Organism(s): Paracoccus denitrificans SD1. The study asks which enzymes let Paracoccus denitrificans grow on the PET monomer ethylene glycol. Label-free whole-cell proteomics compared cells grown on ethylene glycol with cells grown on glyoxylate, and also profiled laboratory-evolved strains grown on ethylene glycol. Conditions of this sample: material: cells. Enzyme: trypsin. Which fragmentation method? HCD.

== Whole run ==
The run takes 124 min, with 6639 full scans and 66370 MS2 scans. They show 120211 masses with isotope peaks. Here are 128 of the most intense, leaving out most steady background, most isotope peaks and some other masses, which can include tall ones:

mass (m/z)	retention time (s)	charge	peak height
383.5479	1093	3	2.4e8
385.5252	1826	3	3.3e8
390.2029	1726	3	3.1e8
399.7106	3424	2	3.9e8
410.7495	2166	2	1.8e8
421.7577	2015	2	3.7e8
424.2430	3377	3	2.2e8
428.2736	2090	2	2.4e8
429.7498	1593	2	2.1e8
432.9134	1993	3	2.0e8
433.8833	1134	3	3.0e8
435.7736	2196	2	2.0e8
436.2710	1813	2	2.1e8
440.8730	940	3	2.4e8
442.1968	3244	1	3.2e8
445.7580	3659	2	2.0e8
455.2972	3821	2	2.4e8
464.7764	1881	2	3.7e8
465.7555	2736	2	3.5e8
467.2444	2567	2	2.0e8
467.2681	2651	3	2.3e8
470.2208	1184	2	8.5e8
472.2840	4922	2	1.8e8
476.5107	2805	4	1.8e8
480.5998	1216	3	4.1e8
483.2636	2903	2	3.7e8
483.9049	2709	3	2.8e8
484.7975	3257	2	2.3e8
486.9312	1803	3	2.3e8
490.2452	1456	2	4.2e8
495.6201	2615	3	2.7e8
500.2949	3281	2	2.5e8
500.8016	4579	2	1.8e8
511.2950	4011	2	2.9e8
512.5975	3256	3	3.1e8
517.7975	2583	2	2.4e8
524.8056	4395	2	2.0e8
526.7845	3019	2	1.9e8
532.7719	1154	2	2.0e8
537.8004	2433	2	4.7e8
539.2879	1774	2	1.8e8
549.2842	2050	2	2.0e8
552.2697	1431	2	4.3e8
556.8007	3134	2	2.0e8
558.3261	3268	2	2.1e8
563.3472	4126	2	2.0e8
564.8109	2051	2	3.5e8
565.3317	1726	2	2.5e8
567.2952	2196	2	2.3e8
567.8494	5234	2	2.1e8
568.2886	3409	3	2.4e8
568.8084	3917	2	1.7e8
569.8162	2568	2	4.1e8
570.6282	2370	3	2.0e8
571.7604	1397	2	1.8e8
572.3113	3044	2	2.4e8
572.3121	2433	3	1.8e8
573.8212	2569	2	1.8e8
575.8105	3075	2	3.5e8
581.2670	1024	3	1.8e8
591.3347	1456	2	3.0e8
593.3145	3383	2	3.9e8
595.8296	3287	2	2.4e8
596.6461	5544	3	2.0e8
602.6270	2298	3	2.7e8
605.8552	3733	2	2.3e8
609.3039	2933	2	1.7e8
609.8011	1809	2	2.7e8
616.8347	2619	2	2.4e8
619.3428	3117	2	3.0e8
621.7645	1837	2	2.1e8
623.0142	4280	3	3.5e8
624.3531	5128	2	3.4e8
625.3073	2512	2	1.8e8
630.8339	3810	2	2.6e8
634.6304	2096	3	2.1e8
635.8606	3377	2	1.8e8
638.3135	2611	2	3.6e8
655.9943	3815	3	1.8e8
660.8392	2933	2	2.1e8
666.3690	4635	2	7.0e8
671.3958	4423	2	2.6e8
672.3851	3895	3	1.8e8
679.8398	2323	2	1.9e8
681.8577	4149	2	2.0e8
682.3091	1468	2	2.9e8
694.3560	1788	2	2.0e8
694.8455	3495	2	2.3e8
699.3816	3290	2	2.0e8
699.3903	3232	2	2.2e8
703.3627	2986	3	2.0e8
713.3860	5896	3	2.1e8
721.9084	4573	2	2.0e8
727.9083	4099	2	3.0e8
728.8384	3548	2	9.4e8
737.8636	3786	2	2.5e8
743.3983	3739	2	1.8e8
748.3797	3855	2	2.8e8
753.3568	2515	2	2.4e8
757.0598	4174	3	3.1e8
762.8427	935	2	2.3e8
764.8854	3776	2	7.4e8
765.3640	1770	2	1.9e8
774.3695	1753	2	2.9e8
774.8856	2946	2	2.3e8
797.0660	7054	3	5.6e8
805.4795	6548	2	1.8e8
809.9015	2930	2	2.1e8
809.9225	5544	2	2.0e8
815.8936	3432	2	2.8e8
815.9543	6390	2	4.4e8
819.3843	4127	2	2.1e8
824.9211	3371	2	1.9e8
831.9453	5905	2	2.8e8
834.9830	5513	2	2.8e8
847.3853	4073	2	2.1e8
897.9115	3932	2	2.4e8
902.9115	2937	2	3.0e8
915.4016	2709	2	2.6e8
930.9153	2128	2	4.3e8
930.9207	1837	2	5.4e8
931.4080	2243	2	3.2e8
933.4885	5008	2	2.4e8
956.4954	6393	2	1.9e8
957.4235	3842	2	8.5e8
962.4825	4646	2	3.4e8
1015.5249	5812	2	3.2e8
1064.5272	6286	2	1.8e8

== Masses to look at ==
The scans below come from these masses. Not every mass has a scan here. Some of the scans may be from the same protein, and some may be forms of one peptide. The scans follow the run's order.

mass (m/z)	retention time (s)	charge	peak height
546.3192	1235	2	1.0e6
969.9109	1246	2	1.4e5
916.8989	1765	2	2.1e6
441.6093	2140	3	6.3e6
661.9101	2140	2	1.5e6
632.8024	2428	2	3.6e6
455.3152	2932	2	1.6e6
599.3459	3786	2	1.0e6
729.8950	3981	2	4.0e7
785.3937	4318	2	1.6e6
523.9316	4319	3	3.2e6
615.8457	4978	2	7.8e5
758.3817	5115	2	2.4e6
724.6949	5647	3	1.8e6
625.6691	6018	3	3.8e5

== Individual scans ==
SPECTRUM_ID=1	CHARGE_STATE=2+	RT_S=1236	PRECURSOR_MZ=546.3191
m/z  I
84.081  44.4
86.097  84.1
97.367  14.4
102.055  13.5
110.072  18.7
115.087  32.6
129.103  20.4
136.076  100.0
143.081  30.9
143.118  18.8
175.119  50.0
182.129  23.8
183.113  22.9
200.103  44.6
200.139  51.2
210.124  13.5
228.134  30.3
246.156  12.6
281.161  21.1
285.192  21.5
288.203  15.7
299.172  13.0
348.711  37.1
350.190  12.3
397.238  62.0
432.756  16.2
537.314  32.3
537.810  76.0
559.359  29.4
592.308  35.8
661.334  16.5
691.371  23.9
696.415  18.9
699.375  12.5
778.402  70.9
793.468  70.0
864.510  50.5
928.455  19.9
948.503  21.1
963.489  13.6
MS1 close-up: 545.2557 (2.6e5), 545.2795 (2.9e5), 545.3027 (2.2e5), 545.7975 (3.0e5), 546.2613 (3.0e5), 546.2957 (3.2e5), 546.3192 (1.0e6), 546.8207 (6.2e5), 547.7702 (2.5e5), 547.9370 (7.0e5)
Match: QVAPHATLVR (0.99)
From: FAD linked oxidase domain protein (Pden_4398, A1BAB8)
Ions assigned:
m/z 175.119: y1 +R
m/z 559.359: y5
m/z 696.415: y6 +H
m/z 348.711: y6 2+
m/z 793.468: y7 +P
m/z 397.238: y7 2+
m/z 864.510: y8 +A
m/z 432.756: y8 2+
m/z 228.134: b2 +QV
m/z 299.172: b3 +A
m/z 210.124: b2-H2O
m/z 281.161: b3-H2O
m/z 200.139: a2
m/z 537.314: parent-H2O 2+
m/z 537.810: parent-NH3 2+
m/z 86.097: immonium L/I
m/z 110.072: immonium H
Likely also present: AAGLSVTQTSR (2+, m/z 545.80): b2 143.081, b3 200.103, y5 592.308, y6 691.371, y7 778.402

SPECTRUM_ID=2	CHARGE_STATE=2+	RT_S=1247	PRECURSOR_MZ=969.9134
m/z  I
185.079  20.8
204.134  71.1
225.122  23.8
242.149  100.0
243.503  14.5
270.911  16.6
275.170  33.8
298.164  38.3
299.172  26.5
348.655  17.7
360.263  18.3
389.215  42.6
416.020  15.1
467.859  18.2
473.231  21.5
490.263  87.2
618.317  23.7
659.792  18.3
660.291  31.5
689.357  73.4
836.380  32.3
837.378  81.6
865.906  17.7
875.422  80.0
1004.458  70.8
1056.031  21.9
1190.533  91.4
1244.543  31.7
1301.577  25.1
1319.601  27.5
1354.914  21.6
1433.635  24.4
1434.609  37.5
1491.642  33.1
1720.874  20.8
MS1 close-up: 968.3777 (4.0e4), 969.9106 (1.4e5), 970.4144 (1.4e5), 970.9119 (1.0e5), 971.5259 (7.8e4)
Match: unidentified

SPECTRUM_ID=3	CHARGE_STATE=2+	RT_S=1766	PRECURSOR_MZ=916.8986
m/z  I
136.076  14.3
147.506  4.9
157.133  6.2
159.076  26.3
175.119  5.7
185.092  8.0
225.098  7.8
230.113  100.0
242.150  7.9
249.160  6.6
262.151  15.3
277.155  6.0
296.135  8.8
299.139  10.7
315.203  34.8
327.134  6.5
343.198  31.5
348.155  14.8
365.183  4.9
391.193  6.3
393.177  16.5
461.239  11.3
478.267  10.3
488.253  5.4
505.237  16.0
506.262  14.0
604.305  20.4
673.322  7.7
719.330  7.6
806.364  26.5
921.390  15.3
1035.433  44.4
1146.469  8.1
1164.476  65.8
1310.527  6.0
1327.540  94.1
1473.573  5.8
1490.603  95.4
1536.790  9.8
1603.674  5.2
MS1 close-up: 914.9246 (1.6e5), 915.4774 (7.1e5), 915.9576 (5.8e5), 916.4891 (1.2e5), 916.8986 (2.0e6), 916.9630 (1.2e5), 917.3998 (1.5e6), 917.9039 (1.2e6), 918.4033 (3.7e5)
Match: TGAIYYENDSDVNESR (0.75)
Ions assigned:
m/z 175.119: y1 +R
m/z 262.151: y2 +S
m/z 391.193: y3 +E
m/z 505.237: y4 +N
m/z 604.305: y5 +V
m/z 719.330: y6 +D
m/z 806.364: y7 +S
m/z 921.390: y8 +D
m/z 1035.433: y9 +N
m/z 1164.476: y10 +E
m/z 1327.540: y11 +Y
m/z 1490.603: y12 +Y
m/z 1603.674: y13 +I
m/z 159.076: b2 +TG
m/z 230.113: b3 +A
m/z 343.198: b4 +I
m/z 506.262: b5 +Y
m/z 1146.469: y10-H2O
m/z 1473.573: y12-NH3
m/z 488.253: b5-H2O
m/z 315.203: a4
m/z 478.267: a5
m/z 242.150: int(GAI)
m/z 249.160: int(IY-CO)
m/z 277.155: int(IY)
m/z 299.139: int(YY-CO)
m/z 327.134: int(YY)
m/z 136.076: immonium Y

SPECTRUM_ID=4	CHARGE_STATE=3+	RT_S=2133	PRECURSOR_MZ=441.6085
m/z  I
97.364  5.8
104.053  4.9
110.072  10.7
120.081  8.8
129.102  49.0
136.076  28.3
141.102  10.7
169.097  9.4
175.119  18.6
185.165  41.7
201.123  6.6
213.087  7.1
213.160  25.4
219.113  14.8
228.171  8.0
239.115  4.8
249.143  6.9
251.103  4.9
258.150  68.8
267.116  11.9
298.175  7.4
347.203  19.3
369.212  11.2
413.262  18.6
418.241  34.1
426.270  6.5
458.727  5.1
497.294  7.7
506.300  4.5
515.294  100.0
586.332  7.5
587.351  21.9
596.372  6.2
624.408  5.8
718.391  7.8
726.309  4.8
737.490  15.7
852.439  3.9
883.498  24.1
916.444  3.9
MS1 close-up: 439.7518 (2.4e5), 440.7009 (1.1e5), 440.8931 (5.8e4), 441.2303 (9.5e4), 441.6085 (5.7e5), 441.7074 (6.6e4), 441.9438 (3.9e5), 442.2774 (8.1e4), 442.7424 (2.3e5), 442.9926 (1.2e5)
Match: VLVKPSLAPATAR (0.99)
From: FAD linked oxidase domain protein (Pden_4398, A1BAB8)
Ions assigned:
m/z 175.119: y1 +R
m/z 347.203: y3 +TA
m/z 418.241: y4 +A
m/z 515.294: y5 +P
m/z 258.150: y5 2+
m/z 586.332: y6 +A
m/z 883.498: y9 +PSL
m/z 506.300: y10 2+ +K
m/z 213.160: b2 +VL
m/z 624.408: b6
m/z 737.490: b7 +L
m/z 249.143: y5-H2O 2+
m/z 497.294: y10-H2O 2+
m/z 185.165: a2
m/z 141.102: int(AP-CO)
m/z 169.097: int(AP)
m/z 201.123: int(SL)
m/z 228.171: int(VK)
m/z 298.175: int(PSL)
m/z 369.212: int(PSLA)
m/z 426.270: int(KPSL)

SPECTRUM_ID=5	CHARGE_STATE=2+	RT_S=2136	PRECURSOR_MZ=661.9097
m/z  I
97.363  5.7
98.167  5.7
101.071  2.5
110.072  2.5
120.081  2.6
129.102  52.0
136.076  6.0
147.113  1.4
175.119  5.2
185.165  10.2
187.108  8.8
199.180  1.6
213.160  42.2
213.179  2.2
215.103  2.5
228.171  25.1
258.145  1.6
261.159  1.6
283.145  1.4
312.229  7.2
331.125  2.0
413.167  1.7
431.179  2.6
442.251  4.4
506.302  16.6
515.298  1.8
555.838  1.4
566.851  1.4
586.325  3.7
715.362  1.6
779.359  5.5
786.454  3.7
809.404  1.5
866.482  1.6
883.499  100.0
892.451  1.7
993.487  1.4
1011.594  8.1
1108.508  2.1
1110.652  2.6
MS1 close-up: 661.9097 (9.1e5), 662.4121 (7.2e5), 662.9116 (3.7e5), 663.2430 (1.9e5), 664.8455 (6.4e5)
Same neutral mass as scan 4, at another charge and at about the same time. The peaks in common include that scan's b2, y1, y5, y6, y9 and y10 2+.
Match: VLVKPSLAPATAR (0.99)
From: FAD linked oxidase domain protein (Pden_4398, A1BAB8)
Ions assigned:
m/z 175.119: y1 +R
m/z 515.298: y5
m/z 586.325: y6 +A
m/z 786.454: y8 +SL
m/z 883.499: y9 +P
m/z 442.251: y9 2+
m/z 1011.594: y10 +K
m/z 506.302: y10 2+
m/z 1110.652: y11 +V
m/z 555.838: y11 2+
m/z 213.160: b2 +VL
m/z 312.229: b3 +V
m/z 866.482: y9-NH3
m/z 185.165: a2
m/z 228.171: int(VK)

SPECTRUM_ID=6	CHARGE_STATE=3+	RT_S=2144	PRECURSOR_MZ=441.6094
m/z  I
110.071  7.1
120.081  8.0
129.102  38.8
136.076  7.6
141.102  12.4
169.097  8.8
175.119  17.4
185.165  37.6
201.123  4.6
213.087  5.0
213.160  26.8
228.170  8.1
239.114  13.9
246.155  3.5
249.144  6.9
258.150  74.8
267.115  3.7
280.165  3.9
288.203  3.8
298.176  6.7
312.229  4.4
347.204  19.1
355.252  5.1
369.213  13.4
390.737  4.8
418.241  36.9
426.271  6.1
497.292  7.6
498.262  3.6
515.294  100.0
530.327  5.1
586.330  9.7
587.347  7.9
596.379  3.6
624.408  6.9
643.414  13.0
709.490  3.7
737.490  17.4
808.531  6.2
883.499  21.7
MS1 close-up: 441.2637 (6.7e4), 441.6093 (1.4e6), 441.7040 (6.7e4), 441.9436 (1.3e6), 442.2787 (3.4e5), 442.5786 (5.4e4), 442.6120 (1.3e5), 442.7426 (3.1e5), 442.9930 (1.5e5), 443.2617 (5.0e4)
Same neutral mass as scan 5, at another charge and at about the same time. Recurring here: scan 5's b2, b3, y1, y5, y6 and y9.
Match: VLVKPSLAPATAR (0.99)
From: FAD linked oxidase domain protein (Pden_4398, A1BAB8)
Ions assigned:
m/z 175.119: y1 +R
m/z 246.155: y2 +A
m/z 347.204: y3 +T
m/z 418.241: y4 +A
m/z 515.294: y5 +P
m/z 258.150: y5 2+
m/z 586.330: y6 +A
m/z 883.499: y9 +PSL
m/z 213.160: b2 +VL
m/z 312.229: b3 +V
m/z 624.408: b6 +KPS
m/z 737.490: b7 +L
m/z 808.531: b8 +A
m/z 498.262: y5-NH3
m/z 249.144: y5-H2O 2+
m/z 530.327: b11-H2O 2+
m/z 185.165: a2
m/z 141.102: int(AP-CO)
m/z 169.097: int(AP)
m/z 201.123: int(SL)
m/z 228.170: int(VK)
m/z 280.165: int(PSL-H2O)
m/z 298.176: int(PSL)
m/z 369.213: int(PSLA)
m/z 426.271: int(KPSL)

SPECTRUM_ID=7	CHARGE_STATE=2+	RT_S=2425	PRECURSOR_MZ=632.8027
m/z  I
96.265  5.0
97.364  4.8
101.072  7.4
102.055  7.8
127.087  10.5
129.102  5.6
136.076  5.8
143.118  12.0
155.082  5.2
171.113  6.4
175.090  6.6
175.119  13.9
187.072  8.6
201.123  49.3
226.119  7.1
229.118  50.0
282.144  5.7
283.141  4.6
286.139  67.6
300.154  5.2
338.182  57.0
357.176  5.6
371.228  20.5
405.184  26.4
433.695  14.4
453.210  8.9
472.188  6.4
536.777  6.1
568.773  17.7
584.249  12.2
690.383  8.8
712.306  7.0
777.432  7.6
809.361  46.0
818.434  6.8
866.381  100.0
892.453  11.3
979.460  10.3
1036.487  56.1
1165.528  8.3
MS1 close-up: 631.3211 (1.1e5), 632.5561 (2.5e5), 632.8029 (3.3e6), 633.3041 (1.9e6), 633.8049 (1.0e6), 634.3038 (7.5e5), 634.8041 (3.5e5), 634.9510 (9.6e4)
Match: VEGLGPQMDYR (0.99)
From: FAD linked oxidase domain protein (Pden_4398, A1BAB8)
Ions assigned:
m/z 175.119: y1 +R
m/z 338.182: y2 +Y
m/z 453.210: y3 +D
m/z 584.249: y4 +M
m/z 712.306: y5 +Q
m/z 809.361: y6 +P
m/z 405.184: y6 2+
m/z 866.381: y7 +G
m/z 433.695: y7 2+
m/z 979.460: y8 +L
m/z 1036.487: y9 +G
m/z 1165.528: y10 +E
m/z 229.118: b2 +VE
m/z 286.139: b3 +G
m/z 201.123: a2
m/z 127.087: int(GP-CO)
m/z 143.118: int(GL-CO)
m/z 155.082: int(GP)
m/z 171.113: int(GL)
m/z 187.072: int(EG)
m/z 226.119: int(PQ)
m/z 282.144: int(EGL-H2O)
m/z 283.141: int(GPQ)
m/z 300.154: int(EGL)
m/z 357.176: int(EGLG)
m/z 472.188: int(PQMD)
m/z 101.072: immonium Q
m/z 102.055: immonium E
m/z 136.076: immonium Y

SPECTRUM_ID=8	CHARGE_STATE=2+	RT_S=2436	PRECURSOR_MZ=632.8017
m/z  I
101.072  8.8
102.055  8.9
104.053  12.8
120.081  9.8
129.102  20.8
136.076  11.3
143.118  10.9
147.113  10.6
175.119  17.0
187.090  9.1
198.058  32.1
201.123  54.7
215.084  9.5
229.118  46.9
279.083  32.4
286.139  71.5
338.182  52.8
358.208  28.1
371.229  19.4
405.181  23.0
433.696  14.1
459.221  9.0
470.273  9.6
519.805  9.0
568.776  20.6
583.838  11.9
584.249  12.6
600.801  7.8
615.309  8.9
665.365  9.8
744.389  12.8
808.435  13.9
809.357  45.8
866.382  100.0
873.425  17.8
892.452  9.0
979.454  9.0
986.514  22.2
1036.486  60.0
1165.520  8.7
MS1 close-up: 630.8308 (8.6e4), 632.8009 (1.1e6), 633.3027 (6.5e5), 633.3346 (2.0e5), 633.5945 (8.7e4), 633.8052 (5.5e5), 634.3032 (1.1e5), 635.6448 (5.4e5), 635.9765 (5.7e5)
The same precursor as scan 7 and at about the same time. The peaks in common include that scan's y4, y6, y6 2+, y7, y7 2+, y8, y9 and y10.
Match: VEGLGPQMDYR (0.99)
From: FAD linked oxidase domain protein (Pden_4398, A1BAB8)
Ions assigned:
m/z 175.119: y1 +R
m/z 338.182: y2 +Y
m/z 584.249: y4 +MD
m/z 809.357: y6 +PQ
m/z 405.181: y6 2+
m/z 866.382: y7 +G
m/z 433.696: y7 2+
m/z 979.454: y8 +L
m/z 1036.486: y9 +G
m/z 1165.520: y10 +E
m/z 229.118: b2 +VE
m/z 286.139: b3 +G
m/z 201.123: a2
m/z 101.072: immonium Q
m/z 102.055: immonium E
m/z 104.053: immonium M
m/z 136.076: immonium Y

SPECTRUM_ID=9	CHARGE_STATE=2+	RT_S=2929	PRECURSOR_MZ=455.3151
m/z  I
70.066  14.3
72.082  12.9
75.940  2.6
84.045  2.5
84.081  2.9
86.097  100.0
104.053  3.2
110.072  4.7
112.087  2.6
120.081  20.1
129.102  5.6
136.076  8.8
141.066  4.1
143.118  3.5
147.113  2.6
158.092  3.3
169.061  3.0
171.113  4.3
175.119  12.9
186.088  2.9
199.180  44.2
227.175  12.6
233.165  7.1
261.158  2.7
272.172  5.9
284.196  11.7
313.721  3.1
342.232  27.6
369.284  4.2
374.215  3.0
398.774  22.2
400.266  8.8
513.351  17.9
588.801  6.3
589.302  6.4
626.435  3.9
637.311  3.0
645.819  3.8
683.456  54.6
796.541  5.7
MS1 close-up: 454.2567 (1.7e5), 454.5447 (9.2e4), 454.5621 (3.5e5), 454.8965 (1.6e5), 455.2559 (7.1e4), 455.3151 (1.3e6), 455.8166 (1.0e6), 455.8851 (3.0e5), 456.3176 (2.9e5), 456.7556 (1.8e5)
Match: LLGLLKPR (0.99)
From: FAD linked oxidase domain protein (Pden_4398, A1BAB8)
Ions assigned:
m/z 175.119: y1 +R
m/z 272.172: y2 +P
m/z 400.266: y3 +K
m/z 513.351: y4 +L
m/z 626.435: y5 +L
m/z 313.721: y5 2+
m/z 683.456: y6 +G
m/z 342.232: y6 2+
m/z 796.541: y7 +L
m/z 398.774: y7 2+
m/z 227.175: b2 +LL
m/z 284.196: b3 +G
m/z 158.092: y1-NH3
m/z 199.180: a2
m/z 143.118: int(LG-CO)
m/z 171.113: int(LG)
m/z 70.066: immonium P
m/z 84.081: immonium K-NH3
m/z 86.097: immonium L/I
m/z 112.087: immonium R-NH3

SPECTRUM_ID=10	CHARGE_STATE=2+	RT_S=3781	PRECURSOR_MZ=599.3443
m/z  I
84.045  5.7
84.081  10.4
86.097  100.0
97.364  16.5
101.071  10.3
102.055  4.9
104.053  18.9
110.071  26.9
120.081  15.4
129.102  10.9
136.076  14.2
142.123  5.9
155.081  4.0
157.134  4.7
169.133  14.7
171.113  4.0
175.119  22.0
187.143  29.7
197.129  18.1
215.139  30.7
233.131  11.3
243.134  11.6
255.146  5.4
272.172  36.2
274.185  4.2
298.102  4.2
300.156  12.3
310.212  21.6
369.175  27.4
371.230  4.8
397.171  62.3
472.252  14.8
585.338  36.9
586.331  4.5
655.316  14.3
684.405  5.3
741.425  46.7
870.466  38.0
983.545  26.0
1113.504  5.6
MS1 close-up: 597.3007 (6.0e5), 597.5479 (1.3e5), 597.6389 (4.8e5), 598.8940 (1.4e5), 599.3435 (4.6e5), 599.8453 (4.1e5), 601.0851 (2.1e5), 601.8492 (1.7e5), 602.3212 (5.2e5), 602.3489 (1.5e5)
Match: LTLEGVIAEPR (0.99)
From: tRNA(Ile)-lysidine synthase (tilS, A1AZV7)
Ions assigned:
m/z 175.119: y1 +R
m/z 272.172: y2 +P
m/z 472.252: y4 +AE
m/z 585.338: y5 +I
m/z 684.405: y6 +V
m/z 741.425: y7 +G
m/z 870.466: y8 +E
m/z 983.545: y9 +L
m/z 215.139: b2 +LT
m/z 255.146: y2-NH3
m/z 197.129: b2-H2O
m/z 310.212: b3-H2O
m/z 187.143: a2
m/z 243.134: int(LE)
m/z 300.156: int(LEG)
m/z 84.045: immonium E-H2O
m/z 86.097: immonium L/I
m/z 102.055: immonium E

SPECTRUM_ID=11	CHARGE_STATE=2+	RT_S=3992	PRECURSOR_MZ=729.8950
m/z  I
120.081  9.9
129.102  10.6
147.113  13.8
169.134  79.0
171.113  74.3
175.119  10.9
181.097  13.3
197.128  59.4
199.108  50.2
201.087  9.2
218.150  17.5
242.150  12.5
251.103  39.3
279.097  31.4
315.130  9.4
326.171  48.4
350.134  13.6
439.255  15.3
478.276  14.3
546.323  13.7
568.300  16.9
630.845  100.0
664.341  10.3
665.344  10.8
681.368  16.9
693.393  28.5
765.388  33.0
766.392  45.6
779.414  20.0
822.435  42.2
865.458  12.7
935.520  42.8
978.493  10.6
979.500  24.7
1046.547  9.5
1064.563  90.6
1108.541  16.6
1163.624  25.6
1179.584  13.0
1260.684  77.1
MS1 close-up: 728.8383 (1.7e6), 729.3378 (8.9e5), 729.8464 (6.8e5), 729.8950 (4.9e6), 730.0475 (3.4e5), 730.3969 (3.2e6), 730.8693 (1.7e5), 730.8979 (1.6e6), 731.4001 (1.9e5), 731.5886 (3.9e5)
Match: not identified

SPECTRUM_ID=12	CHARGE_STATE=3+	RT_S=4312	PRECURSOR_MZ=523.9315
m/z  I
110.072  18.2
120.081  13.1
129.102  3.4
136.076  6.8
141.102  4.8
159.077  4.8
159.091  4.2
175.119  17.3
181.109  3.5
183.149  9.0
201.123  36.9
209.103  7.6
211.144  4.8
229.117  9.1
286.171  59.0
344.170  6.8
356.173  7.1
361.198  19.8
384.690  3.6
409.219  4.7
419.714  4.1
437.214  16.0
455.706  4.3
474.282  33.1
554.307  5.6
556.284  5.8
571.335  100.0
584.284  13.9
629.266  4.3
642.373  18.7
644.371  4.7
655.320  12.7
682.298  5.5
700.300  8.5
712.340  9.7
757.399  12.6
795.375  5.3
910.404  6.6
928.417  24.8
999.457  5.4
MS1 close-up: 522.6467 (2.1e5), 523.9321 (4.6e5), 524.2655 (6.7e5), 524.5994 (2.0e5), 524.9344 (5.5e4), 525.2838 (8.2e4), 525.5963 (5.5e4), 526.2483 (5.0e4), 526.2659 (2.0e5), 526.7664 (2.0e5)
Match: DLAHFAGTDAPLWR (0.99)
From: FAD linked oxidase domain protein (Pden_4398, A1BAB8)
Ions assigned:
m/z 175.119: y1 +R
m/z 361.198: y2 +W
m/z 474.282: y3 +L
m/z 571.335: y4 +P
m/z 286.171: y4 2+
m/z 642.373: y5 +A
m/z 757.399: y6 +D
m/z 229.117: b2 +DL
m/z 437.214: b4 +AH
m/z 584.284: b5 +F
m/z 655.320: b6 +A
m/z 712.340: b7 +G
m/z 928.417: b9 +TD
m/z 999.457: b10 +A
m/z 344.170: y2-NH3
m/z 554.307: y4-NH3
m/z 795.375: b8-H2O
m/z 910.404: b9-H2O
m/z 455.706: b9-H2O 2+
m/z 201.123: a2
m/z 409.219: a4
m/z 556.284: a5
m/z 159.077: int(GT)
m/z 181.109: int(AH-CO)
m/z 183.149: int(PL-CO)
m/z 209.103: int(AH)
m/z 211.144: int(PL)
m/z 356.173: int(AHF)
m/z 110.072: immonium H
m/z 120.081: immonium F
m/z 159.091: immonium W

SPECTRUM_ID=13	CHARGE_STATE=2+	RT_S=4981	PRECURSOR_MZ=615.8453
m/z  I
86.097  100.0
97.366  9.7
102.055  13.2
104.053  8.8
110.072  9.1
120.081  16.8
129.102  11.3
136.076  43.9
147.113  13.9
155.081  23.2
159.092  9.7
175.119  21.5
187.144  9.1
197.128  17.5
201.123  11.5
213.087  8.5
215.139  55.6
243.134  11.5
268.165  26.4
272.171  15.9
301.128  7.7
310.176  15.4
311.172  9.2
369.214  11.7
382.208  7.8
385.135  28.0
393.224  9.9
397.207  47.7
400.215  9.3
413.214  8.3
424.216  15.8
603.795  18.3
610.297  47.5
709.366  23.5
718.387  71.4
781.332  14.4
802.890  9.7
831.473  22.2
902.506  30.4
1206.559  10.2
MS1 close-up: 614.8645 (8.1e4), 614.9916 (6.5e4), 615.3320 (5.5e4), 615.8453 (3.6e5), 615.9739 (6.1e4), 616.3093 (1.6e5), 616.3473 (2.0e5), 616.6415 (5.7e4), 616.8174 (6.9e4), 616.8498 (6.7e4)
Match: AGSLALPLDAFR (0.90)
From: tRNA(Ile)-lysidine synthase (tilS, A1AZV7)
Ions assigned:
m/z 175.119: y1 +R
m/z 393.224: y3 +AF
m/z 718.387: y6 +PLD
m/z 831.473: y7 +L
m/z 902.506: y8 +A
m/z 400.215: b5
m/z 311.172: b4-H2O
m/z 382.208: b5-H2O
m/z 86.097: immonium L/I
m/z 120.081: immonium F
Likely also present: ELPGLEPDGDLVWNYK (3+, m/z 615.64): y1 147.113, b2 243.134, y2 310.176, b4 397.207, y3 424.216, y4 610.297, y5 709.366

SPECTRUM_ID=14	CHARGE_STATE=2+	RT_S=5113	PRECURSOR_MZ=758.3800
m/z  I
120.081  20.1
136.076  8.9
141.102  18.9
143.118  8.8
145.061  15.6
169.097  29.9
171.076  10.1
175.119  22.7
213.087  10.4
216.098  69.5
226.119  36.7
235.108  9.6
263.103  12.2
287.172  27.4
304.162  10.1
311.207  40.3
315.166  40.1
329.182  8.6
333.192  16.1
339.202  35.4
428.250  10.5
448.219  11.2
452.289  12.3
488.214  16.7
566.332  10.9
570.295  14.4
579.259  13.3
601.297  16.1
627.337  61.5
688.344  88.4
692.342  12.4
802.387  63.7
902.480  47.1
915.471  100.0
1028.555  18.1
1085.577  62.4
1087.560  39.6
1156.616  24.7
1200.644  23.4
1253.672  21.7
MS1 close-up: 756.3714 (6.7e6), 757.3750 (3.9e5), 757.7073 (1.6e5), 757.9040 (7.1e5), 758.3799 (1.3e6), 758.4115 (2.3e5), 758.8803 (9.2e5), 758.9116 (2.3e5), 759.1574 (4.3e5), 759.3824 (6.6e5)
Match: FDPAGILNPGLMDR (0.90)
From: FAD linked oxidase domain protein (Pden_4398, A1BAB8)
Ions assigned:
m/z 175.119: y1 +R
m/z 688.344: y6
m/z 802.387: y7 +N
m/z 915.471: y8 +L
m/z 1028.555: y9 +I
m/z 1085.577: y10 +G
m/z 1156.616: y11 +A
m/z 1253.672: y12 +P
m/z 627.337: y12 2+
m/z 263.103: b2 +FD
m/z 488.214: b5 +PAG
m/z 601.297: b6 +I
m/z 570.295: y11-NH3 2+
m/z 235.108: a2
m/z 141.102: int(PA-CO)
m/z 169.097: int(PA)
m/z 213.087: int(DP)
m/z 226.119: int(PAG)
m/z 339.202: int(PAGI)
m/z 452.289: int(PAGIL)
m/z 566.332: int(PAGILN)
m/z 120.081: immonium F
Likely also present: SGAVLGQPILMDWK (2+, m/z 757.90): b2 145.061, b3 216.098, b4 315.166, y2 333.192, b5 428.250, y3 448.219, y4 579.259, y5 692.342, y7 902.480, y9 1087.560, y10 1200.644

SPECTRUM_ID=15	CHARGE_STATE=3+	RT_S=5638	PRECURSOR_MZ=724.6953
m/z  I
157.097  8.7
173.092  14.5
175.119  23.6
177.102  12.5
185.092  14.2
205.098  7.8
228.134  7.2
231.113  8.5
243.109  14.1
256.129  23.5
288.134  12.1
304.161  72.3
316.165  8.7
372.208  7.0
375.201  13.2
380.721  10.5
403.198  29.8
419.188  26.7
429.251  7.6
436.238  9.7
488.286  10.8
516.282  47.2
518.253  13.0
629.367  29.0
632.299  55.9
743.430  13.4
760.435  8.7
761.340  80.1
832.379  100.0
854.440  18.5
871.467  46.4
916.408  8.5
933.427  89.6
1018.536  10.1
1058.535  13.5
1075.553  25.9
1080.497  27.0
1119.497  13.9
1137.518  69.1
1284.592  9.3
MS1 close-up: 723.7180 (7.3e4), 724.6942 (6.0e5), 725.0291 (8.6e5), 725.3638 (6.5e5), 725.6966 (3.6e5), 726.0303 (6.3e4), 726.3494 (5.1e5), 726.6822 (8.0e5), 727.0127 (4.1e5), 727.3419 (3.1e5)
Match: unassigned

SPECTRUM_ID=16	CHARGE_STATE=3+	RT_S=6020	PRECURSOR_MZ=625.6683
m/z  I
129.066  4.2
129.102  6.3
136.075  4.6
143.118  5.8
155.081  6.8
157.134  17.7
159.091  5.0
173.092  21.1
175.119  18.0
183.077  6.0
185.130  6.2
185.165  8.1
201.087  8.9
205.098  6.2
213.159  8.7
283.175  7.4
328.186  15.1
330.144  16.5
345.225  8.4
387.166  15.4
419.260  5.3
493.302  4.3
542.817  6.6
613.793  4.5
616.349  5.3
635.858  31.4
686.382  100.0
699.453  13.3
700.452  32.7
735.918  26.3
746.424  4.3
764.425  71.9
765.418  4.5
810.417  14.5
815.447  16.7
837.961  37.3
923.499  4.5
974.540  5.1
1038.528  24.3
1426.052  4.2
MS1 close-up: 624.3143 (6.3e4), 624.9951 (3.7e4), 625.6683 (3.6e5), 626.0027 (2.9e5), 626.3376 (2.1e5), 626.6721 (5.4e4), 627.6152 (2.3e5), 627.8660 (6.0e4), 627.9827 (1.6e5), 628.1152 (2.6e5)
Match: EAFGVTWLRPMLEIGR (0.99)
From: tRNA(Ile)-lysidine synthase (tilS, A1AZV7)
Ions assigned:
m/z 175.119: y1 +R
m/z 345.225: y3 +IG
m/z 815.447: y7
m/z 542.817: y9 2+ +LR
m/z 635.858: y10 2+ +W
m/z 686.382: y11 2+ +T
m/z 735.918: y12 2+ +V
m/z 764.425: y13 2+ +G
m/z 837.961: y14 2+ +F
m/z 201.087: b2 +EA
m/z 183.077: b2-H2O
m/z 330.144: b3-H2O
m/z 387.166: b4-H2O
m/z 173.092: a2
m/z 205.098: int(FG)
m/z 159.091: immonium W

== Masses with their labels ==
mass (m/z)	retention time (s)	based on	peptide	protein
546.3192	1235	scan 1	QVAPHATLVR	FAD linked oxidase domain protein (A1BAB8)
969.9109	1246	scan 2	unknown	-
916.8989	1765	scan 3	TGAIYYENDSDVNESR (uncertain)	-
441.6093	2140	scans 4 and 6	VLVKPSLAPATAR	FAD linked oxidase domain protein (A1BAB8)
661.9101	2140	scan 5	VLVKPSLAPATAR	FAD linked oxidase domain protein (A1BAB8)
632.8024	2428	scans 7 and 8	VEGLGPQMDYR	FAD linked oxidase domain protein (A1BAB8)
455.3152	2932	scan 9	LLGLLKPR	FAD linked oxidase domain protein (A1BAB8)
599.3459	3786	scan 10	LTLEGVIAEPR	tilS
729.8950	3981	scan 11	unknown	-
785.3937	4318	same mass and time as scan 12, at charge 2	DLAHFAGTDAPLWR	FAD linked oxidase domain protein (A1BAB8)
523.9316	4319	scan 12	DLAHFAGTDAPLWR	FAD linked oxidase domain protein (A1BAB8)
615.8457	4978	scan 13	AGSLALPLDAFR	tilS
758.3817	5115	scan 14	FDPAGILNPGLMDR	FAD linked oxidase domain protein (A1BAB8)
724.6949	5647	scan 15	unknown	-
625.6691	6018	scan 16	EAFGVTWLRPMLEIGR	tilS

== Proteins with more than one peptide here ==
- Scans 1, 4, 5, 6, 7, 8, 9, 12 and 14: 6 peptides of FAD linked oxidase domain protein (Pden_4398, A1BAB8). These scans cover residues 231-241, 245-252, 271-297, 328-337 and 364-377 of its 377 residues.
- Scans 10, 13 and 16: 3 peptides of tRNA(Ile)-lysidine synthase (tilS, A1AZV7). These scans cover residues 151-166, 239-250 and 293-303 of its 409 residues.